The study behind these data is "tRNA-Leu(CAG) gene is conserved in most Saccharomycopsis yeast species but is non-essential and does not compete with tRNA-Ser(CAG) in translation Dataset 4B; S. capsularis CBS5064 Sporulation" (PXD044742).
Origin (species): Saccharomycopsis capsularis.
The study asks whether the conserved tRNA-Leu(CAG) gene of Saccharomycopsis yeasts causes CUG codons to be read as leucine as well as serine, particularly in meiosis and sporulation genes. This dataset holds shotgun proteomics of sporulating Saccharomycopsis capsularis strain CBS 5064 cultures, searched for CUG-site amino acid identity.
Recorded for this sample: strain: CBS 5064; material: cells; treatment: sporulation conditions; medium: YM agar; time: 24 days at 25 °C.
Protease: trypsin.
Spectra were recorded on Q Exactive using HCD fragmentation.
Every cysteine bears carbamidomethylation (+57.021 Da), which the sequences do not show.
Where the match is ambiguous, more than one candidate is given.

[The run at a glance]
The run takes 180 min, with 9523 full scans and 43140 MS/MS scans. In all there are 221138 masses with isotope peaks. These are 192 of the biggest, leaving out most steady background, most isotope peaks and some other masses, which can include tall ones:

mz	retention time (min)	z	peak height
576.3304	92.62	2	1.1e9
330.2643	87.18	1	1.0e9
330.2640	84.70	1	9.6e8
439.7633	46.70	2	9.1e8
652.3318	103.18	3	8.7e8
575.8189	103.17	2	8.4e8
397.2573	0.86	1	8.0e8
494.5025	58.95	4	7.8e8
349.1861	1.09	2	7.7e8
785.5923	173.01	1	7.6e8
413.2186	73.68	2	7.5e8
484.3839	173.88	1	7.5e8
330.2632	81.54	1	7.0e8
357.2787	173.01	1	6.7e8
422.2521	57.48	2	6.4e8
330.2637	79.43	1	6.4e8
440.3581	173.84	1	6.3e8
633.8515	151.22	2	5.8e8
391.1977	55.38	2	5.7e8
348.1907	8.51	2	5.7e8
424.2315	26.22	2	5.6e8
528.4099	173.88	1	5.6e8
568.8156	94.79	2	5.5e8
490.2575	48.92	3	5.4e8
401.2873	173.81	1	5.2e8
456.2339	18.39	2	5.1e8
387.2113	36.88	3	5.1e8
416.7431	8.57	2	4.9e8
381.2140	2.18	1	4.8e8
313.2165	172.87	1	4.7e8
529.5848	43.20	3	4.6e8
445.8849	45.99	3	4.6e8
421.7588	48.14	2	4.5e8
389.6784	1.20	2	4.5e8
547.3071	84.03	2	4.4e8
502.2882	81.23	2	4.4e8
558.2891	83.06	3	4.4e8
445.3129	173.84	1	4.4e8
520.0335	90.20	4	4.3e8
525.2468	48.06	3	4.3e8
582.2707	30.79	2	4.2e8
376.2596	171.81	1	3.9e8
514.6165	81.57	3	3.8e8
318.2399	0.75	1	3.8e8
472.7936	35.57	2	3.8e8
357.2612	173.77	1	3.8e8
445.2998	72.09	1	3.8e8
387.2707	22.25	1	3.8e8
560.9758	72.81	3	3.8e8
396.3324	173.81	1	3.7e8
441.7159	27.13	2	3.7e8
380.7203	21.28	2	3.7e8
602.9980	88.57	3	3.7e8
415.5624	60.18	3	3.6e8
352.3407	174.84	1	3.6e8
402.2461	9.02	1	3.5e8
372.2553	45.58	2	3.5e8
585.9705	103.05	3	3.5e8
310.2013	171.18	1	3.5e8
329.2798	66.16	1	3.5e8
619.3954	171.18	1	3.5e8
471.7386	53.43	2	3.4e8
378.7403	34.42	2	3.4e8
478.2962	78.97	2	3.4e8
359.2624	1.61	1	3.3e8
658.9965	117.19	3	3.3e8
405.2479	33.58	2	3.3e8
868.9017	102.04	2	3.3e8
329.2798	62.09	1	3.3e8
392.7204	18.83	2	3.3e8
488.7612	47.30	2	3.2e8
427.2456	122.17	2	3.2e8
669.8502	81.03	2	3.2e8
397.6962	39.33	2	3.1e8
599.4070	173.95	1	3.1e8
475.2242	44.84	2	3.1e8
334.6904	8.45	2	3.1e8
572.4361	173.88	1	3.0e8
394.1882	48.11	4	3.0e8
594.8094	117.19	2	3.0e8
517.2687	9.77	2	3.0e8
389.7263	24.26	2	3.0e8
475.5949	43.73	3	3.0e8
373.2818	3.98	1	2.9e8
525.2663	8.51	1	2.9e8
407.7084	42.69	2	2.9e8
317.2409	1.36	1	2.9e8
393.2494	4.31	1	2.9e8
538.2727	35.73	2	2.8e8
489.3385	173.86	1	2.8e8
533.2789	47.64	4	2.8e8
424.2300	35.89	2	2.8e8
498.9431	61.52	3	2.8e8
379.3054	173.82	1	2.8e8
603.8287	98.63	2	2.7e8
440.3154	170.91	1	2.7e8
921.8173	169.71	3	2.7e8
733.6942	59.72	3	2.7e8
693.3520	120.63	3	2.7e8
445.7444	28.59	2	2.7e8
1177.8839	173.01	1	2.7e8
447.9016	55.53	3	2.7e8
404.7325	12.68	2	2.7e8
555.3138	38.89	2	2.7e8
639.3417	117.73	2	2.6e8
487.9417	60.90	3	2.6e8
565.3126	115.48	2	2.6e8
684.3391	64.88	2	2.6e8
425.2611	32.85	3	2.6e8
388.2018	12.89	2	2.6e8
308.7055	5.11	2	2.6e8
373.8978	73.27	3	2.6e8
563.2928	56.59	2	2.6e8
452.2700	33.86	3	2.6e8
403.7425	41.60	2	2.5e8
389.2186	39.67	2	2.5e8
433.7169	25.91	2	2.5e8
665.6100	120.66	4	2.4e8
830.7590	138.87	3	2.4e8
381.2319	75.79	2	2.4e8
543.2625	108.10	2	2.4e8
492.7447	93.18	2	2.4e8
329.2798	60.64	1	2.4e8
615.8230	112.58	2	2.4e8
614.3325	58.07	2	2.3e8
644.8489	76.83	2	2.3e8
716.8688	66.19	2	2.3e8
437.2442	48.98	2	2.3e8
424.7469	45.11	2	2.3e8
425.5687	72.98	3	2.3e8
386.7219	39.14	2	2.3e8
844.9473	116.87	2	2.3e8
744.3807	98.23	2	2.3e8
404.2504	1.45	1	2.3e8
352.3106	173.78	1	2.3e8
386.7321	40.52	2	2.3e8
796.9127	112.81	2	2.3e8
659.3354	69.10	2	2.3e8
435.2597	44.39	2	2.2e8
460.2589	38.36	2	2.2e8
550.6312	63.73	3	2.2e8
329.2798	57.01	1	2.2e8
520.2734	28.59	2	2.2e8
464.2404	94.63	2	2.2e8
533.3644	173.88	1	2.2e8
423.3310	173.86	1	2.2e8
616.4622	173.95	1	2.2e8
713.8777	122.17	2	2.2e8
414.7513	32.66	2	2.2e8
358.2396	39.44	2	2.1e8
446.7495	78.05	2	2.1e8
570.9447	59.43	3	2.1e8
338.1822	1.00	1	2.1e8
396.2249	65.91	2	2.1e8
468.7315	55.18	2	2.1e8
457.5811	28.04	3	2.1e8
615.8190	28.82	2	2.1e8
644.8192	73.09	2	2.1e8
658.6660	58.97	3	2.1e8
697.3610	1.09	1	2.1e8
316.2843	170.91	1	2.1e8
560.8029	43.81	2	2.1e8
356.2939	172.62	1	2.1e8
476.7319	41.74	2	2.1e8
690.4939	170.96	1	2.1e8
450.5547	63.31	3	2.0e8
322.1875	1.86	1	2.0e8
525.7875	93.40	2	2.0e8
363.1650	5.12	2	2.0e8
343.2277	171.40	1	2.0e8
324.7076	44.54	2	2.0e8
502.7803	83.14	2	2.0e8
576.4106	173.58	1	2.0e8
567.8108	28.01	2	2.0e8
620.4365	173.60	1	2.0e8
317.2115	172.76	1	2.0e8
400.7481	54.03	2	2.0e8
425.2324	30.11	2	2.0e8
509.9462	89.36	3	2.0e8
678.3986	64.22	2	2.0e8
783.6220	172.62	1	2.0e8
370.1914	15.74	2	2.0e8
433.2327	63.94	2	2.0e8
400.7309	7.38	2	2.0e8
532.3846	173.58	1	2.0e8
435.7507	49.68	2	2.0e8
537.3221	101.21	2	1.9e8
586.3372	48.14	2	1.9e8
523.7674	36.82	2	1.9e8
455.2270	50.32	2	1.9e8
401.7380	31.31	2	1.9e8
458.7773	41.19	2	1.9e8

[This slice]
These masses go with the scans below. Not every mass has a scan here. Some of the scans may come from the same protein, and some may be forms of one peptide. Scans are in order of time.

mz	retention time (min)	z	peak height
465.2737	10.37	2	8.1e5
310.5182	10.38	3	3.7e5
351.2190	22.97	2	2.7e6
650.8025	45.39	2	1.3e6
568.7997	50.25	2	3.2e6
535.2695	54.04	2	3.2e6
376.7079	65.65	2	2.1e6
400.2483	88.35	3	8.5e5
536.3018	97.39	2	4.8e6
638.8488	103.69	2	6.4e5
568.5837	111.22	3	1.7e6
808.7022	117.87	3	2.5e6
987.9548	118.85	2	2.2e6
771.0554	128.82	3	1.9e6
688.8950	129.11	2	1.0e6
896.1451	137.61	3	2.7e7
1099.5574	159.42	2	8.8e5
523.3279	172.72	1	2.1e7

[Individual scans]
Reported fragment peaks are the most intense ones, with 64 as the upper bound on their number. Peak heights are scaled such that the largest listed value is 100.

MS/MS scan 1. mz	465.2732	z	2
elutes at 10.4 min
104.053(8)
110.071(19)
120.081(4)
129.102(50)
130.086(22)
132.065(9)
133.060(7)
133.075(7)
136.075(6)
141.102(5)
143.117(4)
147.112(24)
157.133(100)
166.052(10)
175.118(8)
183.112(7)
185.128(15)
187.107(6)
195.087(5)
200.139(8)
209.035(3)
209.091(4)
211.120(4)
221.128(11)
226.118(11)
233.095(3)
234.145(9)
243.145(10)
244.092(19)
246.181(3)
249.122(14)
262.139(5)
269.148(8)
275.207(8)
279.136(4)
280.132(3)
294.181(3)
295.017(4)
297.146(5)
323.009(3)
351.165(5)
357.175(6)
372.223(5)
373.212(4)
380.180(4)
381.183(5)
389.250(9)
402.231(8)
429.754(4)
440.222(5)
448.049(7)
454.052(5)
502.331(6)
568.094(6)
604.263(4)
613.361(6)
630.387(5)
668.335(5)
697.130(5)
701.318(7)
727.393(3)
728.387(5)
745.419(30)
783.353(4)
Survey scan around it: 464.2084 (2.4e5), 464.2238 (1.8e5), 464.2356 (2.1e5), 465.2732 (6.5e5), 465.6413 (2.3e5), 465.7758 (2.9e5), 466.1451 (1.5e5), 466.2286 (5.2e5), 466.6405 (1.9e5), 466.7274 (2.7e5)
Putative peptide: AIDQINKK - very high
Source protein: Elongation factor G, mitochondrial (MEF1, A0AAV5QVK4, Saccharomycopsis crataegensis)
Ions assigned:
104.053(8) = ?
110.071(19) = ?
120.081(4) = ?
129.102(50) = y1-H2O
130.086(22) = y1-NH3
132.065(9) = ?
133.060(7) = ?
133.075(7) = ?
136.075(6) = ?
141.102(5) = ?
143.117(4) = ?
147.112(24) = y1
157.133(100) = a2
166.052(10) = ?
175.118(8) = ?
183.112(7) = ?
185.128(15) = b2
187.107(6) = ?
195.087(5) = ?
200.139(8) = ?
209.035(3) = ?
209.091(4) = ?
211.120(4) = ?
221.128(11) = ?
226.118(11) = ?
233.095(3) = ?
234.145(9) = ?
243.145(10) = internal-NK
244.092(19) = internal-DQ
246.181(3) = ?
249.122(14) = ?
262.139(5) = ?
269.148(8) = ?
275.207(8) = y2
279.136(4) = ?
280.132(3) = ?
294.181(3) = ?
295.017(4) = ?
297.146(5) = ?
323.009(3) = ?
351.165(5) = ?
357.175(6) = internal-IDQ
372.223(5) = y3-NH3
373.212(4) = y6++
380.180(4) = ?
381.183(5) = ?
389.250(9) = y3
402.231(8) = ?
429.754(4) = y7++
440.222(5) = ?
448.049(7) = ?
454.052(5) = ?
502.331(6) = y4
568.094(6) = ?
604.263(4) = ?
613.361(6) = y5-NH3
630.387(5) = y5
668.335(5) = ?
697.130(5) = ?
701.318(7) = ?
727.393(3) = ?
728.387(5) = y6-NH3
745.419(30) = y6
783.353(4) = ?

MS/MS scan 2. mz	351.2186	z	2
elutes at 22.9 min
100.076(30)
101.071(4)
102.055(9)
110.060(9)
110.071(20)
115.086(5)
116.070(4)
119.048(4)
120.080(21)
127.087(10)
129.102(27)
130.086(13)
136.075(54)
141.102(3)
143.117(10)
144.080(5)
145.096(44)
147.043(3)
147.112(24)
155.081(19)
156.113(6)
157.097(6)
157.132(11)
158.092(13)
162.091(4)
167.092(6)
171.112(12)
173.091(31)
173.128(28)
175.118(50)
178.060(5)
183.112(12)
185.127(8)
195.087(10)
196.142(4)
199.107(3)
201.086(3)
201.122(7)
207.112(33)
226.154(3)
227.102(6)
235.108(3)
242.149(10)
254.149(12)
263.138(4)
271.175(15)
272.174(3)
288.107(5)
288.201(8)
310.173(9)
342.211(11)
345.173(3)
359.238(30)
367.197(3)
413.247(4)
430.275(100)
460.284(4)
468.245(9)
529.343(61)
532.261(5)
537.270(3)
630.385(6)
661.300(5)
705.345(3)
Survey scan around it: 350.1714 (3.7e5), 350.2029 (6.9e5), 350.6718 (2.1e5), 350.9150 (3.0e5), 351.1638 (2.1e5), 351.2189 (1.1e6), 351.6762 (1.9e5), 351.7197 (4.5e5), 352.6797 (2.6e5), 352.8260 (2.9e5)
Putative peptide: ATVAALR - high
Source protein: RP28 (DASC09_057160, A0AAV5QVC6, Saccharomycopsis crataegensis)
Ions assigned:
100.076(30) = ?
101.071(4) = ?
102.055(9) = ?
110.060(9) = ?
110.071(20) = ?
115.086(5) = ?
116.070(4) = ?
119.048(4) = ?
120.080(21) = ?
127.087(10) = ?
129.102(27) = ?
130.086(13) = ?
136.075(54) = ?
141.102(3) = ?
143.117(10) = internal-VA-CO
144.080(5) = ?
145.096(44) = a2
147.043(3) = ?
147.112(24) = ?
155.081(19) = b2-H2O
156.113(6) = ?
157.097(6) = ?
157.132(11) = internal-AL-CO
158.092(13) = y1-NH3
162.091(4) = ?
167.092(6) = ?
171.112(12) = internal-VA
173.091(31) = b2
173.128(28) = internal-TV-CO
175.118(50) = y1
178.060(5) = ?
183.112(12) = internal-TV-H2O
185.127(8) = internal-AL
195.087(10) = ?
196.142(4) = ?
199.107(3) = ?
201.086(3) = ?
201.122(7) = internal-TV
207.112(33) = ?
226.154(3) = ?
227.102(6) = ?
235.108(3) = ?
242.149(10) = internal-VAA
254.149(12) = b3-H2O
263.138(4) = ?
271.175(15) = y2-NH3
272.174(3) = ?
288.107(5) = ?
288.201(8) = y2
310.173(9) = ?
342.211(11) = prec-H2O++
345.173(3) = ?
359.238(30) = y3
367.197(3) = ?
413.247(4) = y4-NH3
430.275(100) = y4
460.284(4) = ?
468.245(9) = ?
529.343(61) = y5
532.261(5) = ?
537.270(3) = ?
630.385(6) = y6
661.300(5) = ?
705.345(3) = ?

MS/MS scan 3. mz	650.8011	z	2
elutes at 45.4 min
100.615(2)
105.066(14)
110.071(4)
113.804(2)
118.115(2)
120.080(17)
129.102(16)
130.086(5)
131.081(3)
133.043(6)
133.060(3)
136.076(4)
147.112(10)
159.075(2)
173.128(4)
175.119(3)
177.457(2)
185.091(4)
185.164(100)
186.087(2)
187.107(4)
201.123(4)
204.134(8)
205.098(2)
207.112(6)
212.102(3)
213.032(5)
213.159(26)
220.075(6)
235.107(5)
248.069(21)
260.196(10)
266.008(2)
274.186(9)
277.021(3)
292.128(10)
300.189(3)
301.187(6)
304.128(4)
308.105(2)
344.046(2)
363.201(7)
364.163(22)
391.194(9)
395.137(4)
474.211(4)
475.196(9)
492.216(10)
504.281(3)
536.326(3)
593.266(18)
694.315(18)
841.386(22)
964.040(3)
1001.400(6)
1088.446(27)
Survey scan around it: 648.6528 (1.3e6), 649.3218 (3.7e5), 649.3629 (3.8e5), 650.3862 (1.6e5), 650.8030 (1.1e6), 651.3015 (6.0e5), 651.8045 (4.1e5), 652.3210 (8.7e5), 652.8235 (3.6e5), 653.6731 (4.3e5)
Putative peptide: VISCFTTQCGK - very high
Source protein: Alcohol dehydrogenase (DASC09_020670, A0AAV5QJF0, Saccharomycopsis crataegensis)
Ions assigned:
100.615(2) = ?
105.066(14) = ?
110.071(4) = ?
113.804(2) = ?
118.115(2) = ?
120.080(17) = Imm-F
129.102(16) = y1-H2O
130.086(5) = y1-NH3
131.081(3) = ?
133.043(6) = Imm-C(cam)
133.060(3) = ?
136.076(4) = ?
147.112(10) = y1
159.075(2) = ?
173.128(4) = internal-IS-CO
175.119(3) = ?
177.457(2) = ?
185.091(4) = ?
185.164(100) = a2
186.087(2) = ?
187.107(4) = y2-NH3
201.123(4) = internal-IS
204.134(8) = y2
205.098(2) = ?
207.112(6) = ?
212.102(3) = ?
213.032(5) = ?
213.159(26) = b2
220.075(6) = internal-SC-CO
235.107(5) = ?
248.069(21) = internal-SC
260.196(10) = ?
266.008(2) = ?
274.186(9) = ?
277.021(3) = ?
292.128(10) = ?
300.189(3) = b3
301.187(6) = ?
304.128(4) = ?
308.105(2) = internal-CF
344.046(2) = ?
363.201(7) = ?
364.163(22) = y3
391.194(9) = ?
395.137(4) = internal-SCF
474.211(4) = y4-H2O
475.196(9) = y4-NH3
492.216(10) = y4
504.281(3) = ?
536.326(3) = ?
593.266(18) = y5
694.315(18) = y6
841.386(22) = y7
964.040(3) = ?
1001.400(6) = y8
1088.446(27) = y9

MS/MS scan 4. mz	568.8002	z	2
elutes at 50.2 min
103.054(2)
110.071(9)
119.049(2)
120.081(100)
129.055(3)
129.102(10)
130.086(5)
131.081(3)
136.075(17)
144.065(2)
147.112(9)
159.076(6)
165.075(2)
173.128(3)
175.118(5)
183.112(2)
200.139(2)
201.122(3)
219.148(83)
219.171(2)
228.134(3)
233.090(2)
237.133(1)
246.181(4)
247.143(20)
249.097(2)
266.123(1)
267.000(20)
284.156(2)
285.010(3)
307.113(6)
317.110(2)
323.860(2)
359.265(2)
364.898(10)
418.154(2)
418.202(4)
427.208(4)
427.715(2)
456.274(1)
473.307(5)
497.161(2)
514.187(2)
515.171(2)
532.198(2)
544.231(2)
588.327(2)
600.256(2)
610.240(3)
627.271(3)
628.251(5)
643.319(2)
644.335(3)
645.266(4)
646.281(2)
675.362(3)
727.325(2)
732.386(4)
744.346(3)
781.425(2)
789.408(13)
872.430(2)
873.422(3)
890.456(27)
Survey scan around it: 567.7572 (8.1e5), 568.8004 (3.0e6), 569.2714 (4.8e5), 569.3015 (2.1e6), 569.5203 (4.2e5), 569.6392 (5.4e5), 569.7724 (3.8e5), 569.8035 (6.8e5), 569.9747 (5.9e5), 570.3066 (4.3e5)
Putative peptide: no confident match

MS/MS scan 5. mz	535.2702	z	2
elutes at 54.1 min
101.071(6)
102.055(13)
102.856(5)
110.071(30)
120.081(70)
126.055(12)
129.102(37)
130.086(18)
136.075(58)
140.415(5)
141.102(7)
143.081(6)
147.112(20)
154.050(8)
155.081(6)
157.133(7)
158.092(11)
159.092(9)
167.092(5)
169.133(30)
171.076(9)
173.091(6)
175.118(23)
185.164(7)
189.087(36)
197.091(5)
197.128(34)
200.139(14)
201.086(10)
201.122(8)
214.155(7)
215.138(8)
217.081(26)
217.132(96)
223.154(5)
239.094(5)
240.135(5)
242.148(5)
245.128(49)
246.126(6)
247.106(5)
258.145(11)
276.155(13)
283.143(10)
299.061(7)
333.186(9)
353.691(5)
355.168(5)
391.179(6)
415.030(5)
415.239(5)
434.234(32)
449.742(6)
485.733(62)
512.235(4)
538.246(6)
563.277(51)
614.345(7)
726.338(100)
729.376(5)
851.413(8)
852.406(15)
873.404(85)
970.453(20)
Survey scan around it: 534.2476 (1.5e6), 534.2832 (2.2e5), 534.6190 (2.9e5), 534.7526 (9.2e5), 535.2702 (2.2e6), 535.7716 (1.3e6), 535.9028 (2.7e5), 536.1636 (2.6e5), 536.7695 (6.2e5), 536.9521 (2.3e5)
Putative peptide: VPFYETSAR - very high
Source protein: Ras-related protein RSR1 (DASC09_011720, A0AAV5QGU7, Saccharomycopsis crataegensis)
Ions assigned:
101.071(6) = ?
102.055(13) = Imm-E
102.856(5) = ?
110.071(30) = ?
120.081(70) = Imm-F
126.055(12) = ?
129.102(37) = ?
130.086(18) = ?
136.075(58) = Imm-Y
140.415(5) = ?
141.102(7) = ?
143.081(6) = ?
147.112(20) = ?
154.050(8) = ?
155.081(6) = ?
157.133(7) = ?
158.092(11) = y1-NH3
159.092(9) = ?
167.092(5) = ?
169.133(30) = a2
171.076(9) = internal-TS-H2O
173.091(6) = ?
175.118(23) = y1
185.164(7) = ?
189.087(36) = internal-TS
197.091(5) = ?
197.128(34) = b2
200.139(14) = ?
201.086(10) = ?
201.122(8) = ?
214.155(7) = ?
215.138(8) = ?
217.081(26) = ?
217.132(96) = internal-PF-CO
223.154(5) = ?
239.094(5) = ?
240.135(5) = ?
242.148(5) = ?
245.128(49) = internal-PF
246.126(6) = ?
247.106(5) = ?
258.145(11) = ?
276.155(13) = ?
283.143(10) = ?
299.061(7) = ?
333.186(9) = y3
353.691(5) = ?
355.168(5) = ?
391.179(6) = ?
415.030(5) = ?
415.239(5) = ?
434.234(32) = y4
449.742(6) = ?
485.733(62) = y8++
512.235(4) = ?
538.246(6) = ?
563.277(51) = y5
614.345(7) = ?
726.338(100) = y6
729.376(5) = ?
851.413(8) = ?
852.406(15) = ?
873.404(85) = y7
970.453(20) = y8

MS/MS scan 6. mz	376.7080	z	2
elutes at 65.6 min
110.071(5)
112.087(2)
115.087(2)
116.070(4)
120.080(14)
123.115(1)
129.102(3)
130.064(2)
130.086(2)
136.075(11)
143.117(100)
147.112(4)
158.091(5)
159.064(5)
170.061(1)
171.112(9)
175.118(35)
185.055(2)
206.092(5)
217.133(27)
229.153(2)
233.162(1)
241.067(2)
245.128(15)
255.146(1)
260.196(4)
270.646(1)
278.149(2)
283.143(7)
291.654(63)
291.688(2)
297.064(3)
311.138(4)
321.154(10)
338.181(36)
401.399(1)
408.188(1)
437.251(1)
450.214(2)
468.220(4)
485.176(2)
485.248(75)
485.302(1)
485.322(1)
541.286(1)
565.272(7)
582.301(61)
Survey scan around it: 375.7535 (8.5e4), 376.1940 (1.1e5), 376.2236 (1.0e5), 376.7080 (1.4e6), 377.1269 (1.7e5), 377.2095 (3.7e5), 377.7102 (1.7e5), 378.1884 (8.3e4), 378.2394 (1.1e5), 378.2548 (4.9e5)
Putative peptide: unknown

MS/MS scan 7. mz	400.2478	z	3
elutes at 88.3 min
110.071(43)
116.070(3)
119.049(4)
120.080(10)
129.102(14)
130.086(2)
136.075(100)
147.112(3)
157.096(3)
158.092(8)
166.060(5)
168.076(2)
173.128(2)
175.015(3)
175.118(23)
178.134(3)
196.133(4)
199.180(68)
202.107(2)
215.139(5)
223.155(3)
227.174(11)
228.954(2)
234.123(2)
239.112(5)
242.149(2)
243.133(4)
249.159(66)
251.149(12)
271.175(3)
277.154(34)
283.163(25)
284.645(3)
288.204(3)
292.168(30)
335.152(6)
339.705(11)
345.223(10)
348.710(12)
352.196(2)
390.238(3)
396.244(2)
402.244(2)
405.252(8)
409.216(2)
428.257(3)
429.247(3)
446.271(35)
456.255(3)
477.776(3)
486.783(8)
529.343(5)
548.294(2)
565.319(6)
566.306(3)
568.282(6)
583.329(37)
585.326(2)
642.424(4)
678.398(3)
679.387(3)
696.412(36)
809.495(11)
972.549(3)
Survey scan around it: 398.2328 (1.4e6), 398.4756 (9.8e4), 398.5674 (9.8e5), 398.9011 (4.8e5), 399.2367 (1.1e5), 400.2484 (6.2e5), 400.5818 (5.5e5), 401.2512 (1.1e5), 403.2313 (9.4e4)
Putative peptide: LIYLLHTGLR - very high
Source protein: Protein RMD9-like, mitochondrial (DASC09_025320, A0AAV5QKR6, Saccharomycopsis crataegensis)
Ions assigned:
110.071(43) = Imm-H
116.070(3) = ?
119.049(4) = ?
120.080(10) = ?
129.102(14) = ?
130.086(2) = ?
136.075(100) = Imm-Y
147.112(3) = ?
157.096(3) = ?
158.092(8) = y1-NH3
166.060(5) = ?
168.076(2) = ?
173.128(2) = ?
175.015(3) = ?
175.118(23) = y1
178.134(3) = ?
196.133(4) = ?
199.180(68) = a2
202.107(2) = ?
215.139(5) = ?
223.155(3) = internal-LH-CO
227.174(11) = b2
228.954(2) = ?
234.123(2) = ?
239.112(5) = internal-HT
242.149(2) = ?
243.133(4) = ?
249.159(66) = internal-IY-CO
251.149(12) = internal-LH
271.175(3) = y2-NH3
277.154(34) = internal-IY
283.163(25) = y5-H2O++
284.645(3) = ?
288.204(3) = y2
292.168(30) = y5++
335.152(6) = ?
339.705(11) = y6-H2O++
345.223(10) = y3
348.710(12) = y6++
352.196(2) = internal-LHT
390.238(3) = b3
396.244(2) = y7-H2O++
402.244(2) = ?
405.252(8) = y7++
409.216(2) = internal-LHTG
428.257(3) = y4-H2O
429.247(3) = y4-NH3
446.271(35) = y4
456.255(3) = ?
477.776(3) = y8-H2O++
486.783(8) = y8++
529.343(5) = ?
548.294(2) = ?
565.319(6) = y5-H2O
566.306(3) = y5-NH3
568.282(6) = ?
583.329(37) = y5
585.326(2) = ?
642.424(4) = ?
678.398(3) = y6-H2O
679.387(3) = y6-NH3
696.412(36) = y6
809.495(11) = y7
972.549(3) = ?

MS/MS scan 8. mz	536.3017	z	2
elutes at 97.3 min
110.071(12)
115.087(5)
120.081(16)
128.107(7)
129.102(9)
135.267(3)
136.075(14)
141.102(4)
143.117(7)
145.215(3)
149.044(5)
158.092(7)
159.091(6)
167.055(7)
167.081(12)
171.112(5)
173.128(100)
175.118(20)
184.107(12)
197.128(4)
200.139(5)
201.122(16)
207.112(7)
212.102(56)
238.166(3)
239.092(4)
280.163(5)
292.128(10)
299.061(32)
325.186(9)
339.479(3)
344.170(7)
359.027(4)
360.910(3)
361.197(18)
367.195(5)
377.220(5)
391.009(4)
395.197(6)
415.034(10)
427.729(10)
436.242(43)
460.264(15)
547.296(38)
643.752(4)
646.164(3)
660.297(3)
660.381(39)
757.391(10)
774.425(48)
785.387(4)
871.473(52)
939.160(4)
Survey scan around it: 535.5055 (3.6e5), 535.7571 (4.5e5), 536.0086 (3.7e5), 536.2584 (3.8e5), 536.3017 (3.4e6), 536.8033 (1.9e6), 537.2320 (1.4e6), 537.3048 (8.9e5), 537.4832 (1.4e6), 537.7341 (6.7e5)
Putative peptide: SIPNLSVWR - very high
Source protein: Transketolase (DASC09_018820, A0AAV5QIC9, Saccharomycopsis crataegensis)
Ions assigned:
110.071(12) = ?
115.087(5) = ?
120.081(16) = ?
128.107(7) = ?
129.102(9) = ?
135.267(3) = ?
136.075(14) = ?
141.102(4) = ?
143.117(7) = ?
145.215(3) = ?
149.044(5) = ?
158.092(7) = y1-NH3
159.091(6) = Imm-W
167.055(7) = ?
167.081(12) = ?
171.112(5) = ?
173.128(100) = a2
175.118(20) = y1
184.107(12) = internal-PN-CO
197.128(4) = ?
200.139(5) = ?
201.122(16) = b2
207.112(7) = ?
212.102(56) = internal-PN
238.166(3) = ?
239.092(4) = ?
280.163(5) = b3-H2O
292.128(10) = ?
299.061(32) = ?
325.186(9) = internal-IPN
339.479(3) = ?
344.170(7) = y2-NH3
359.027(4) = ?
360.910(3) = ?
361.197(18) = y2
367.195(5) = ?
377.220(5) = ?
391.009(4) = ?
395.197(6) = ?
415.034(10) = ?
427.729(10) = y7-NH3++
436.242(43) = y7++
460.264(15) = y3
547.296(38) = y4
643.752(4) = ?
646.164(3) = ?
660.297(3) = ?
660.381(39) = y5
757.391(10) = y6-NH3
774.425(48) = y6
785.387(4) = ?
871.473(52) = y7
939.160(4) = ?

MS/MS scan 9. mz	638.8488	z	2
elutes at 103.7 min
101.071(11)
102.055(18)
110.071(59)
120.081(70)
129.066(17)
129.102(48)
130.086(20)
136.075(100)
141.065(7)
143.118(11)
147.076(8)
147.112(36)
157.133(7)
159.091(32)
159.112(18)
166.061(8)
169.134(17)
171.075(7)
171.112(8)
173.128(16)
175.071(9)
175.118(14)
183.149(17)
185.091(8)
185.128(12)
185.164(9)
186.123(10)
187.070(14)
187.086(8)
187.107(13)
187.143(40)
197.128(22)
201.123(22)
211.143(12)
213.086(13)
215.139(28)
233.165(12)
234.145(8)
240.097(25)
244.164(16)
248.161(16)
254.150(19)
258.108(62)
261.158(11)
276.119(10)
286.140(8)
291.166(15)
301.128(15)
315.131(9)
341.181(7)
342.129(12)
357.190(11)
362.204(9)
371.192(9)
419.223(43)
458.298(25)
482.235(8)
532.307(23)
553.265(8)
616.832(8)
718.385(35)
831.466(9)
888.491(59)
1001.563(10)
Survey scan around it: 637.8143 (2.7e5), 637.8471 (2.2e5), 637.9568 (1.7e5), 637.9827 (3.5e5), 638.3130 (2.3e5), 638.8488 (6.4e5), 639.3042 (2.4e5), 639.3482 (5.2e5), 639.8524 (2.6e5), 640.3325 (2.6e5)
Putative peptide: SSTIGLWIGAGSK - very high
Source protein: Ubiquinol--cytochrome-c reductase subunit (DASC09_014160, A0AAV5QHD9, Saccharomycopsis crataegensis)
Ions assigned:
101.071(11) = ?
102.055(18) = ?
110.071(59) = ?
120.081(70) = ?
129.066(17) = ?
129.102(48) = y1-H2O
130.086(20) = y1-NH3
136.075(100) = ?
141.065(7) = ?
143.118(11) = ?
147.076(8) = a2
147.112(36) = y1
157.133(7) = ?
159.091(32) = Imm-W
159.112(18) = ?
166.061(8) = ?
169.134(17) = ?
171.075(7) = ?
171.112(8) = ?
173.128(16) = ?
175.071(9) = b2
175.118(14) = ?
183.149(17) = ?
185.091(8) = ?
185.128(12) = ?
185.164(9) = ?
186.123(10) = ?
187.070(14) = ?
187.086(8) = ?
187.107(13) = ?
187.143(40) = ?
197.128(22) = ?
201.123(22) = ?
211.143(12) = ?
213.086(13) = ?
215.139(28) = ?
233.165(12) = ?
234.145(8) = y2
240.097(25) = ?
244.164(16) = ?
248.161(16) = ?
254.150(19) = ?
258.108(62) = b3-H2O
261.158(11) = ?
276.119(10) = b3
286.140(8) = ?
291.166(15) = y3
301.128(15) = ?
315.131(9) = ?
341.181(7) = ?
342.129(12) = ?
357.190(11) = internal-GLW
362.204(9) = y4
371.192(9) = b4-H2O
419.223(43) = y5
458.298(25) = ?
482.235(8) = ?
532.307(23) = y6
553.265(8) = ?
616.832(8) = ?
718.385(35) = y7
831.466(9) = y8
888.491(59) = y9
1001.563(10) = y10

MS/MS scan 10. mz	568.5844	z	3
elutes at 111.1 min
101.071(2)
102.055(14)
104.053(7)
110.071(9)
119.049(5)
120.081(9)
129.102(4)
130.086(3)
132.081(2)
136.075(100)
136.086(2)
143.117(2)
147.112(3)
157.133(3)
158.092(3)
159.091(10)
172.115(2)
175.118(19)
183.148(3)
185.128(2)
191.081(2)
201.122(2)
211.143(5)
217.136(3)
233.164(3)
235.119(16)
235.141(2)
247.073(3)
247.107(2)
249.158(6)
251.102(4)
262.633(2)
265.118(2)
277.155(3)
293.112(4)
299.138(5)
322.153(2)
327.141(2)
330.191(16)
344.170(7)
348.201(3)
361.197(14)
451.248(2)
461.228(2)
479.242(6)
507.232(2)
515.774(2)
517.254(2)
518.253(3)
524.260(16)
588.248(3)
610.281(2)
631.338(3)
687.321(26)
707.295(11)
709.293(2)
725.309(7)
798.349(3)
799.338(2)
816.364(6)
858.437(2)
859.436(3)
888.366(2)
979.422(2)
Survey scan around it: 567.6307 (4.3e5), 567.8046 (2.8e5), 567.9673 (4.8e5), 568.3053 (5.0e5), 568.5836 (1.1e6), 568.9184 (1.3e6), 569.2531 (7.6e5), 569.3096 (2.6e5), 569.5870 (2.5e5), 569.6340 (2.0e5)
Putative peptide: HPLMMDYEYYWR - very high
Source protein: Alpha-1,2-mannosyltransferase (DASC09_046220, A0AAV5QSB1, Saccharomycopsis crataegensis)
Ions assigned:
101.071(2) = ?
102.055(14) = Imm-E
104.053(7) = Imm-M
110.071(9) = Imm-H
119.049(5) = ?
120.081(9) = ?
129.102(4) = ?
130.086(3) = ?
132.081(2) = ?
136.075(100) = Imm-Y
136.086(2) = ?
143.117(2) = ?
147.112(3) = ?
157.133(3) = ?
158.092(3) = y1-NH3
159.091(10) = Imm-W
172.115(2) = ?
175.118(19) = y1
183.148(3) = internal-PL-CO
185.128(2) = ?
191.081(2) = ?
201.122(2) = ?
211.143(5) = internal-PL
217.136(3) = ?
233.164(3) = ?
235.119(16) = b2
235.141(2) = ?
247.073(3) = internal-MD
247.107(2) = ?
249.158(6) = ?
251.102(4) = ?
262.633(2) = y3++
265.118(2) = internal-YE-CO
277.155(3) = ?
293.112(4) = internal-YE
299.138(5) = ?
322.153(2) = ?
327.141(2) = ?
330.191(16) = b3-H2O
344.170(7) = ?
348.201(3) = b3
361.197(14) = y2
451.248(2) = a4
461.228(2) = b4-H2O
479.242(6) = b4
507.232(2) = y3-NH3
515.774(2) = ?
517.254(2) = ?
518.253(3) = ?
524.260(16) = y3
588.248(3) = internal-PLMMD
610.281(2) = b5
631.338(3) = ?
687.321(26) = y4
707.295(11) = b6-H2O
709.293(2) = ?
725.309(7) = b6
798.349(3) = y5-H2O
799.338(2) = y5-NH3
816.364(6) = y5
858.437(2) = ?
859.436(3) = ?
888.366(2) = b7
979.422(2) = y6

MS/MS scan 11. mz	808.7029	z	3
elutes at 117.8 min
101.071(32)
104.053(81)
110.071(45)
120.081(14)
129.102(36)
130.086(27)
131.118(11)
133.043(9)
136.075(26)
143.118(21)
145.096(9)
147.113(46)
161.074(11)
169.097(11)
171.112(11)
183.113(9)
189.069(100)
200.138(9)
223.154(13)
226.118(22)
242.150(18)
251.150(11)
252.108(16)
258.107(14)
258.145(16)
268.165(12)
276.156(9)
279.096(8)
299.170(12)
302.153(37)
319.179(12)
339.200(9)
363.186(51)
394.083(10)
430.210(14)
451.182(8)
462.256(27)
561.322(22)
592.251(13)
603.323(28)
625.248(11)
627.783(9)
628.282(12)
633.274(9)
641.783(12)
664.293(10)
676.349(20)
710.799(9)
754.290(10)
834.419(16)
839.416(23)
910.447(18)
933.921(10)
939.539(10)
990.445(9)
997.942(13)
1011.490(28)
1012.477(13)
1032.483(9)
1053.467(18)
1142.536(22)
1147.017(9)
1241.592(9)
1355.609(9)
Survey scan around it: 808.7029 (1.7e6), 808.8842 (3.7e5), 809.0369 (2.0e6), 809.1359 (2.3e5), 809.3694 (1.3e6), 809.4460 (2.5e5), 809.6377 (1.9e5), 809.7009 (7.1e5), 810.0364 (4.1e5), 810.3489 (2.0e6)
Putative peptide: MGLQECVNHNVMTAYDVVSEK - very high
Source protein: Peptidase M24 domain-containing protein (DASC09_042280, A0AAV5QPR5, Saccharomycopsis crataegensis)
Ions assigned:
101.071(32) = Imm-Q
104.053(81) = Imm-M
110.071(45) = Imm-H
120.081(14) = ?
129.102(36) = y1-H2O
130.086(27) = y1-NH3
131.118(11) = ?
133.043(9) = Imm-C(cam)
136.075(26) = Imm-Y
143.118(21) = internal-GL-CO
145.096(9) = ?
147.113(46) = y1
161.074(11) = a2
169.097(11) = ?
171.112(11) = internal-GL
183.113(9) = ?
189.069(100) = b2
200.138(9) = ?
223.154(13) = ?
226.118(22) = ?
242.150(18) = internal-LQ
251.150(11) = ?
252.108(16) = internal-NH
258.107(14) = internal-QE
258.145(16) = y2-H2O
268.165(12) = ?
276.156(9) = y2
279.096(8) = internal-YD
299.170(12) = internal-GLQ
302.153(37) = b3
319.179(12) = ?
339.200(9) = ?
363.186(51) = y3
394.083(10) = ?
430.210(14) = b4
451.182(8) = internal-TAYD
462.256(27) = y4
561.322(22) = y5
592.251(13) = b10++
603.323(28) = ?
625.248(11) = ?
627.783(9) = ?
628.282(12) = ?
633.274(9) = b11-NH3++
641.783(12) = b11++
664.293(10) = ?
676.349(20) = y6
710.799(9) = ?
754.290(10) = ?
834.419(16) = ?
839.416(23) = y7
910.447(18) = y8
933.921(10) = ?
939.539(10) = ?
990.445(9) = ?
997.942(13) = y17++
1011.490(28) = y9
1012.477(13) = ?
1032.483(9) = ?
1053.467(18) = y18-NH3++
1142.536(22) = y10
1147.017(9) = ?
1241.592(9) = y11
1355.609(9) = ?

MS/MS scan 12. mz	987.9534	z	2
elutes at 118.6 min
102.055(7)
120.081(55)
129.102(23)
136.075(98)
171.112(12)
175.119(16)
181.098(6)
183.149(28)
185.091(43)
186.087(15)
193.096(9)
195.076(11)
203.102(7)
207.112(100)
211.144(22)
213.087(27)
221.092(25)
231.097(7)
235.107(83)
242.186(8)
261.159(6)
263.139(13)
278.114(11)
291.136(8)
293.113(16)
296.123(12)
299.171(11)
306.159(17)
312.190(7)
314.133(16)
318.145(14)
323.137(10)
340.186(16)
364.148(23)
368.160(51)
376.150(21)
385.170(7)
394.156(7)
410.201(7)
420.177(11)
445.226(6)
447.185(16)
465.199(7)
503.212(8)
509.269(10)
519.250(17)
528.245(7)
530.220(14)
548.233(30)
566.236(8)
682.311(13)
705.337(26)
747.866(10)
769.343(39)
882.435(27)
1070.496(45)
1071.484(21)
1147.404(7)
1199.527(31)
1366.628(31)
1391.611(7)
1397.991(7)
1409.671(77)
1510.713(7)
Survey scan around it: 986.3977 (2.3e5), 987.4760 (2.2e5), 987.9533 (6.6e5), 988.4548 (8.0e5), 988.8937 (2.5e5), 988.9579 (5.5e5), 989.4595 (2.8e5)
Putative peptide: AYETTPLEGMLSYSQQ(deam)R - low or AYETTPLEGMLSYSQ(deam)QR - low
Source protein: Peptidase M24 domain-containing protein (DASC09_042280, A0AAV5QPR5, Saccharomycopsis crataegensis)
Ions assigned, assuming the first:
102.055(7) = Imm-E
120.081(55) = ?
129.102(23) = ?
136.075(98) = Imm-Y
171.112(12) = ?
175.119(16) = y1
181.098(6) = ?
183.149(28) = internal-PL-CO
185.091(43) = internal-TT-H2O
186.087(15) = ?
193.096(9) = ?
195.076(11) = ?
203.102(7) = internal-TT
207.112(100) = a2
211.144(22) = internal-PL
213.087(27) = internal-ET-H2O
221.092(25) = ?
231.097(7) = internal-ET
235.107(83) = b2
242.186(8) = ?
261.159(6) = ?
263.139(13) = ?
278.114(11) = ?
291.136(8) = ?
293.113(16) = internal-YE
296.123(12) = ?
299.171(11) = ?
306.159(17) = ?
312.190(7) = internal-TPL
314.133(16) = ?
318.145(14) = ?
323.137(10) = ?
340.186(16) = internal-PLE
364.148(23) = b3
368.160(51) = ?
376.150(21) = ?
385.170(7) = ?
394.156(7) = ?
410.201(7) = ?
420.177(11) = ?
445.226(6) = ?
447.185(16) = b4-H2O
465.199(7) = b4
503.212(8) = ?
509.269(10) = ?
519.250(17) = y4
528.245(7) = internal-PLEGM
530.220(14) = ?
548.233(30) = b5-H2O
566.236(8) = b5
682.311(13) = y5
705.337(26) = y12++
747.866(10) = ?
769.343(39) = y6
882.435(27) = y7
1070.496(45) = y9
1071.484(21) = ?
1147.404(7) = ?
1199.527(31) = y10
1366.628(31) = ?
1391.611(7) = ?
1397.991(7) = ?
1409.671(77) = y12
1510.713(7) = y13

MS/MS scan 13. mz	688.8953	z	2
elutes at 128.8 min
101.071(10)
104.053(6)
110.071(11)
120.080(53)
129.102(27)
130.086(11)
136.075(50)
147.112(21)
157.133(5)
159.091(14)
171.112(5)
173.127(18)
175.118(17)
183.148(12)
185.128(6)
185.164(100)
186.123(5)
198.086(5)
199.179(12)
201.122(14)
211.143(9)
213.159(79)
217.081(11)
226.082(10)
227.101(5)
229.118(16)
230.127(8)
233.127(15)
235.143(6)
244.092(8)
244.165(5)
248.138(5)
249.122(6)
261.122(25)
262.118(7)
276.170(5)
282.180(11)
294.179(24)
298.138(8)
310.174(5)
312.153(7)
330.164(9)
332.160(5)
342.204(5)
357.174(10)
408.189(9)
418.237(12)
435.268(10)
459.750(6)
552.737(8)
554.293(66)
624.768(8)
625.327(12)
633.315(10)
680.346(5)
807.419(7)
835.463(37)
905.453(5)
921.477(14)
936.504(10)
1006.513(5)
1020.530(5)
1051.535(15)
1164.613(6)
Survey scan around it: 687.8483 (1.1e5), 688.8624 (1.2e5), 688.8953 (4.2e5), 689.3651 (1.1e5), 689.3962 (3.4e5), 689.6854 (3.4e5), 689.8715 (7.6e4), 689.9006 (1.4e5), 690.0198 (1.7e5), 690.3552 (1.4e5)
Putative peptide: VLIDTPLAPYFK - very high
Source protein: V-type proton ATPase subunit (DASC09_005840, A0AAV5QF16, Saccharomycopsis crataegensis)
Ions assigned:
101.071(10) = ?
104.053(6) = ?
110.071(11) = ?
120.080(53) = Imm-F
129.102(27) = y1-H2O
130.086(11) = y1-NH3
136.075(50) = Imm-Y
147.112(21) = y1
157.133(5) = internal-LA-CO
159.091(14) = ?
171.112(5) = ?
173.127(18) = ?
175.118(17) = ?
183.148(12) = internal-PL-CO
185.128(6) = internal-LA
185.164(100) = a2
186.123(5) = ?
198.086(5) = ?
199.179(12) = ?
201.122(14) = internal-ID-CO
211.143(9) = internal-PL
213.159(79) = b2
217.081(11) = internal-DT
226.082(10) = ?
227.101(5) = ?
229.118(16) = internal-ID
230.127(8) = ?
233.127(15) = internal-PY-CO
235.143(6) = ?
244.092(8) = ?
244.165(5) = ?
248.138(5) = ?
249.122(6) = ?
261.122(25) = internal-PY
262.118(7) = ?
276.170(5) = y2-H2O
282.180(11) = internal-PLA
294.179(24) = y2
298.138(8) = ?
310.174(5) = ?
312.153(7) = internal-IDT-H2O
330.164(9) = internal-IDT
332.160(5) = internal-APY
342.204(5) = ?
357.174(10) = ?
408.189(9) = internal-PYF
418.237(12) = y7++
435.268(10) = ?
459.750(6) = y8-H2O++
552.737(8) = ?
554.293(66) = y4
624.768(8) = ?
625.327(12) = y5
633.315(10) = ?
680.346(5) = ?
807.419(7) = ?
835.463(37) = y7
905.453(5) = ?
921.477(14) = ?
936.504(10) = y8
1006.513(5) = ?
1020.530(5) = ?
1051.535(15) = y9
1164.613(6) = y10

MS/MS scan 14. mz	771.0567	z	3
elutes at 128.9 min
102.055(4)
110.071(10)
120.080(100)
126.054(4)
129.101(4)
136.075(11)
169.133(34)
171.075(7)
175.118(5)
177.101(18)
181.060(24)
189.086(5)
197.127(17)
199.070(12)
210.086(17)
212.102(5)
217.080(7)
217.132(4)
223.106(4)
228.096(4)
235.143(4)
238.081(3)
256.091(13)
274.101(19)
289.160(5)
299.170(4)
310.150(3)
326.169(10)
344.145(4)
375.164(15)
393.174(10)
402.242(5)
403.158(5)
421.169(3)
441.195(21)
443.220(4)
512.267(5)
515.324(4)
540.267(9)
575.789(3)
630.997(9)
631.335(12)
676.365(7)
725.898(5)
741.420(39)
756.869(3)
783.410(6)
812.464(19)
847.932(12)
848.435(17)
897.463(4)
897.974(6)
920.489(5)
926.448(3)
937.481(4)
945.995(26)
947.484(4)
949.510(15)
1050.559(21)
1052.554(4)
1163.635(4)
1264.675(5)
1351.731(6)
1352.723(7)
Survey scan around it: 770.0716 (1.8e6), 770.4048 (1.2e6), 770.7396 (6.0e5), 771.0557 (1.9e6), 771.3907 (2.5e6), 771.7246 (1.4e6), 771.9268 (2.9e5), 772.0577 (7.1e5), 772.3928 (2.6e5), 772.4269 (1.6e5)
Putative peptide: no peptide assigned

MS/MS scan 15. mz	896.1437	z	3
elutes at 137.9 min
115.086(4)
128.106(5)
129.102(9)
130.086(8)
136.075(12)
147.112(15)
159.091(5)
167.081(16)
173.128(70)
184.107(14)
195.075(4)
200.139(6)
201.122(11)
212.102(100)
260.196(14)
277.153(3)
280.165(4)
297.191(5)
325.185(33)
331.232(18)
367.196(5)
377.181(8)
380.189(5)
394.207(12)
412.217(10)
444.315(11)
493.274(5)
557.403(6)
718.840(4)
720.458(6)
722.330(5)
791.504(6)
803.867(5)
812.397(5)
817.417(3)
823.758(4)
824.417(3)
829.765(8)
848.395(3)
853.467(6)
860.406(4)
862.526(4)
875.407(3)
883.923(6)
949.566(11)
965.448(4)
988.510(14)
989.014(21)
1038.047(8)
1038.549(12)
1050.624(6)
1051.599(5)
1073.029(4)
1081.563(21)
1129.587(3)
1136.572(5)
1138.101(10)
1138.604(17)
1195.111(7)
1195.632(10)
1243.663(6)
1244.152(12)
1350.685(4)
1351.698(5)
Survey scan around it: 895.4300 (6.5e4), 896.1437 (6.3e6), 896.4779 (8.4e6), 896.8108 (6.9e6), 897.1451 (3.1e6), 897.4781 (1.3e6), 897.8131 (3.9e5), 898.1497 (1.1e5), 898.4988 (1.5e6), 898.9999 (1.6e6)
Putative peptide: unassigned

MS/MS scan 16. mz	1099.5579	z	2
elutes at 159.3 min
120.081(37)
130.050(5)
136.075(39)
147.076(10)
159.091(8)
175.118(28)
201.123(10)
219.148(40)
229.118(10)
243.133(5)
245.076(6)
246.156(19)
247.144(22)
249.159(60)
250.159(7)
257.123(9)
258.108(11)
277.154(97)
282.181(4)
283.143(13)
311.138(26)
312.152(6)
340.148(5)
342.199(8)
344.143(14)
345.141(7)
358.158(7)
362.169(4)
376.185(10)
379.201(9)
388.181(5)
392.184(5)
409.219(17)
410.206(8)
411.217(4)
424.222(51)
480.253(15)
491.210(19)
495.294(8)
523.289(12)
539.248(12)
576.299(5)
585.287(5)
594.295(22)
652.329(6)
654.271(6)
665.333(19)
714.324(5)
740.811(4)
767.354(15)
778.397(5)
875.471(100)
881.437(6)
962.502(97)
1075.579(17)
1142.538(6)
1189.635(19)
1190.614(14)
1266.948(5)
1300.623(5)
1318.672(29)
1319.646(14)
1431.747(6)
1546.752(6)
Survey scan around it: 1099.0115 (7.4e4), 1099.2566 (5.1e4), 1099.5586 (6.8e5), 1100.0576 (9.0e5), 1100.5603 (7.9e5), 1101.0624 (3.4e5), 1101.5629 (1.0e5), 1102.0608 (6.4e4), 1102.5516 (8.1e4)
Putative peptide: IYFVQ(deam)DIENLSPLANAYAR - high
Source protein: Bifunctional phosphoribosylaminoimidazolecarboxamide formyltransferase/IMP cyclohydrolase (DASC09_018750, A0AAV5QJJ6, Saccharomycopsis crataegensis)
Ions assigned:
120.081(37) = Imm-F
130.050(5) = ?
136.075(39) = Imm-Y
147.076(10) = ?
159.091(8) = ?
175.118(28) = y1
201.123(10) = internal-LS
219.148(40) = internal-FV-CO
229.118(10) = internal-VQ(deam)
243.133(5) = internal-IE
245.076(6) = internal-Q(deam)D
246.156(19) = y2
247.144(22) = internal-FV
249.159(60) = a2
250.159(7) = ?
257.123(9) = internal-ANA
258.108(11) = ?
277.154(97) = b2
282.181(4) = internal-PLA
283.143(13) = internal-YF-CO
311.138(26) = internal-YF
312.152(6) = ?
340.148(5) = ?
342.199(8) = ?
344.143(14) = internal-VQ(deam)D
345.141(7) = ?
358.158(7) = internal-Q(deam)DI
362.169(4) = ?
376.185(10) = internal-FVQ(deam)
379.201(9) = ?
388.181(5) = ?
392.184(5) = ?
409.219(17) = y3
410.206(8) = internal-YFV
411.217(4) = ?
424.222(51) = b3
480.253(15) = y4
491.210(19) = internal-FVQ(deam)D
495.294(8) = a4
523.289(12) = b4
539.248(12) = internal-YFVQ(deam)
576.299(5) = ?
585.287(5) = ?
594.295(22) = y5
652.329(6) = b5
654.271(6) = ?
665.333(19) = y6
714.324(5) = ?
740.811(4) = ?
767.354(15) = b6
778.397(5) = ?
875.471(100) = y8
881.437(6) = ?
962.502(97) = y9
1075.579(17) = y10
1142.538(6) = ?
1189.635(19) = y11
1190.614(14) = ?
1266.948(5) = ?
1300.623(5) = ?
1318.672(29) = y12
1319.646(14) = ?
1431.747(6) = y13
1546.752(6) = ?

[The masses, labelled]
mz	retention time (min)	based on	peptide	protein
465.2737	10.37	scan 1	AIDQINKK	MEF1
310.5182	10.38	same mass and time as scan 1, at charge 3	AIDQINKK	MEF1
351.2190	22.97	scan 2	ATVAALR	RP28 (A0AAV5QVC6)
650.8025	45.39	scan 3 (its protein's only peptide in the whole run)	VISCFTTQCGK	Alcohol dehydrogenase (A0AAV5QJF0) (rests on one peptide)
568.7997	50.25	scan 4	unassigned	-
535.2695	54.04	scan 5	VPFYETSAR	Ras-related protein RSR1 (A0AAV5QGU7)
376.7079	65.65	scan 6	unassigned	-
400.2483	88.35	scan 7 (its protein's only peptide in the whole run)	LIYLLHTGLR	Protein RMD9-like, mitochondrial (A0AAV5QKR6) (rests on one peptide)
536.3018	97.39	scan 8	SIPNLSVWR	Transketolase (A0AAV5QIC9)
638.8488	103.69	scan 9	SSTIGLWIGAGSK	Ubiquinol--cytochrome-c reductase subunit (A0AAV5QHD9)
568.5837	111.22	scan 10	HPLMMDYEYYWR	Alpha-1,2-mannosyltransferase (A0AAV5QSB1)
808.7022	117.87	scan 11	MGLQECVNHNVMTAYDVVSEK	Peptidase M24 domain-containing protein (A0AAV5QPR5)
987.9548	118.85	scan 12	AYETTPLEGMLSYSQQ(deam)R (site uncertain)	Peptidase M24 domain-containing protein (A0AAV5QPR5)
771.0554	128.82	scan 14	unassigned	-
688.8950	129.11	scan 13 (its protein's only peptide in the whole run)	VLIDTPLAPYFK	V-type proton ATPase subunit (A0AAV5QF16) (rests on one peptide)
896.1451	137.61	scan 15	unassigned	-
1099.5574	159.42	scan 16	IYFVQ(deam)DIENLSPLANAYAR	Bifunctional phosphoribosylaminoimidazolecarboxamide formyltransferase/IMP cyclohydrolase (A0AAV5QJJ6)
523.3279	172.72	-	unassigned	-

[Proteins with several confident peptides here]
- Scans 11 and 12: 2 peptides of Peptidase M24 domain-containing protein (DASC09_042280, A0AAV5QPR5, Saccharomycopsis crataegensis). These scans cover residues 178-194 and 293-313 of its 376 residues.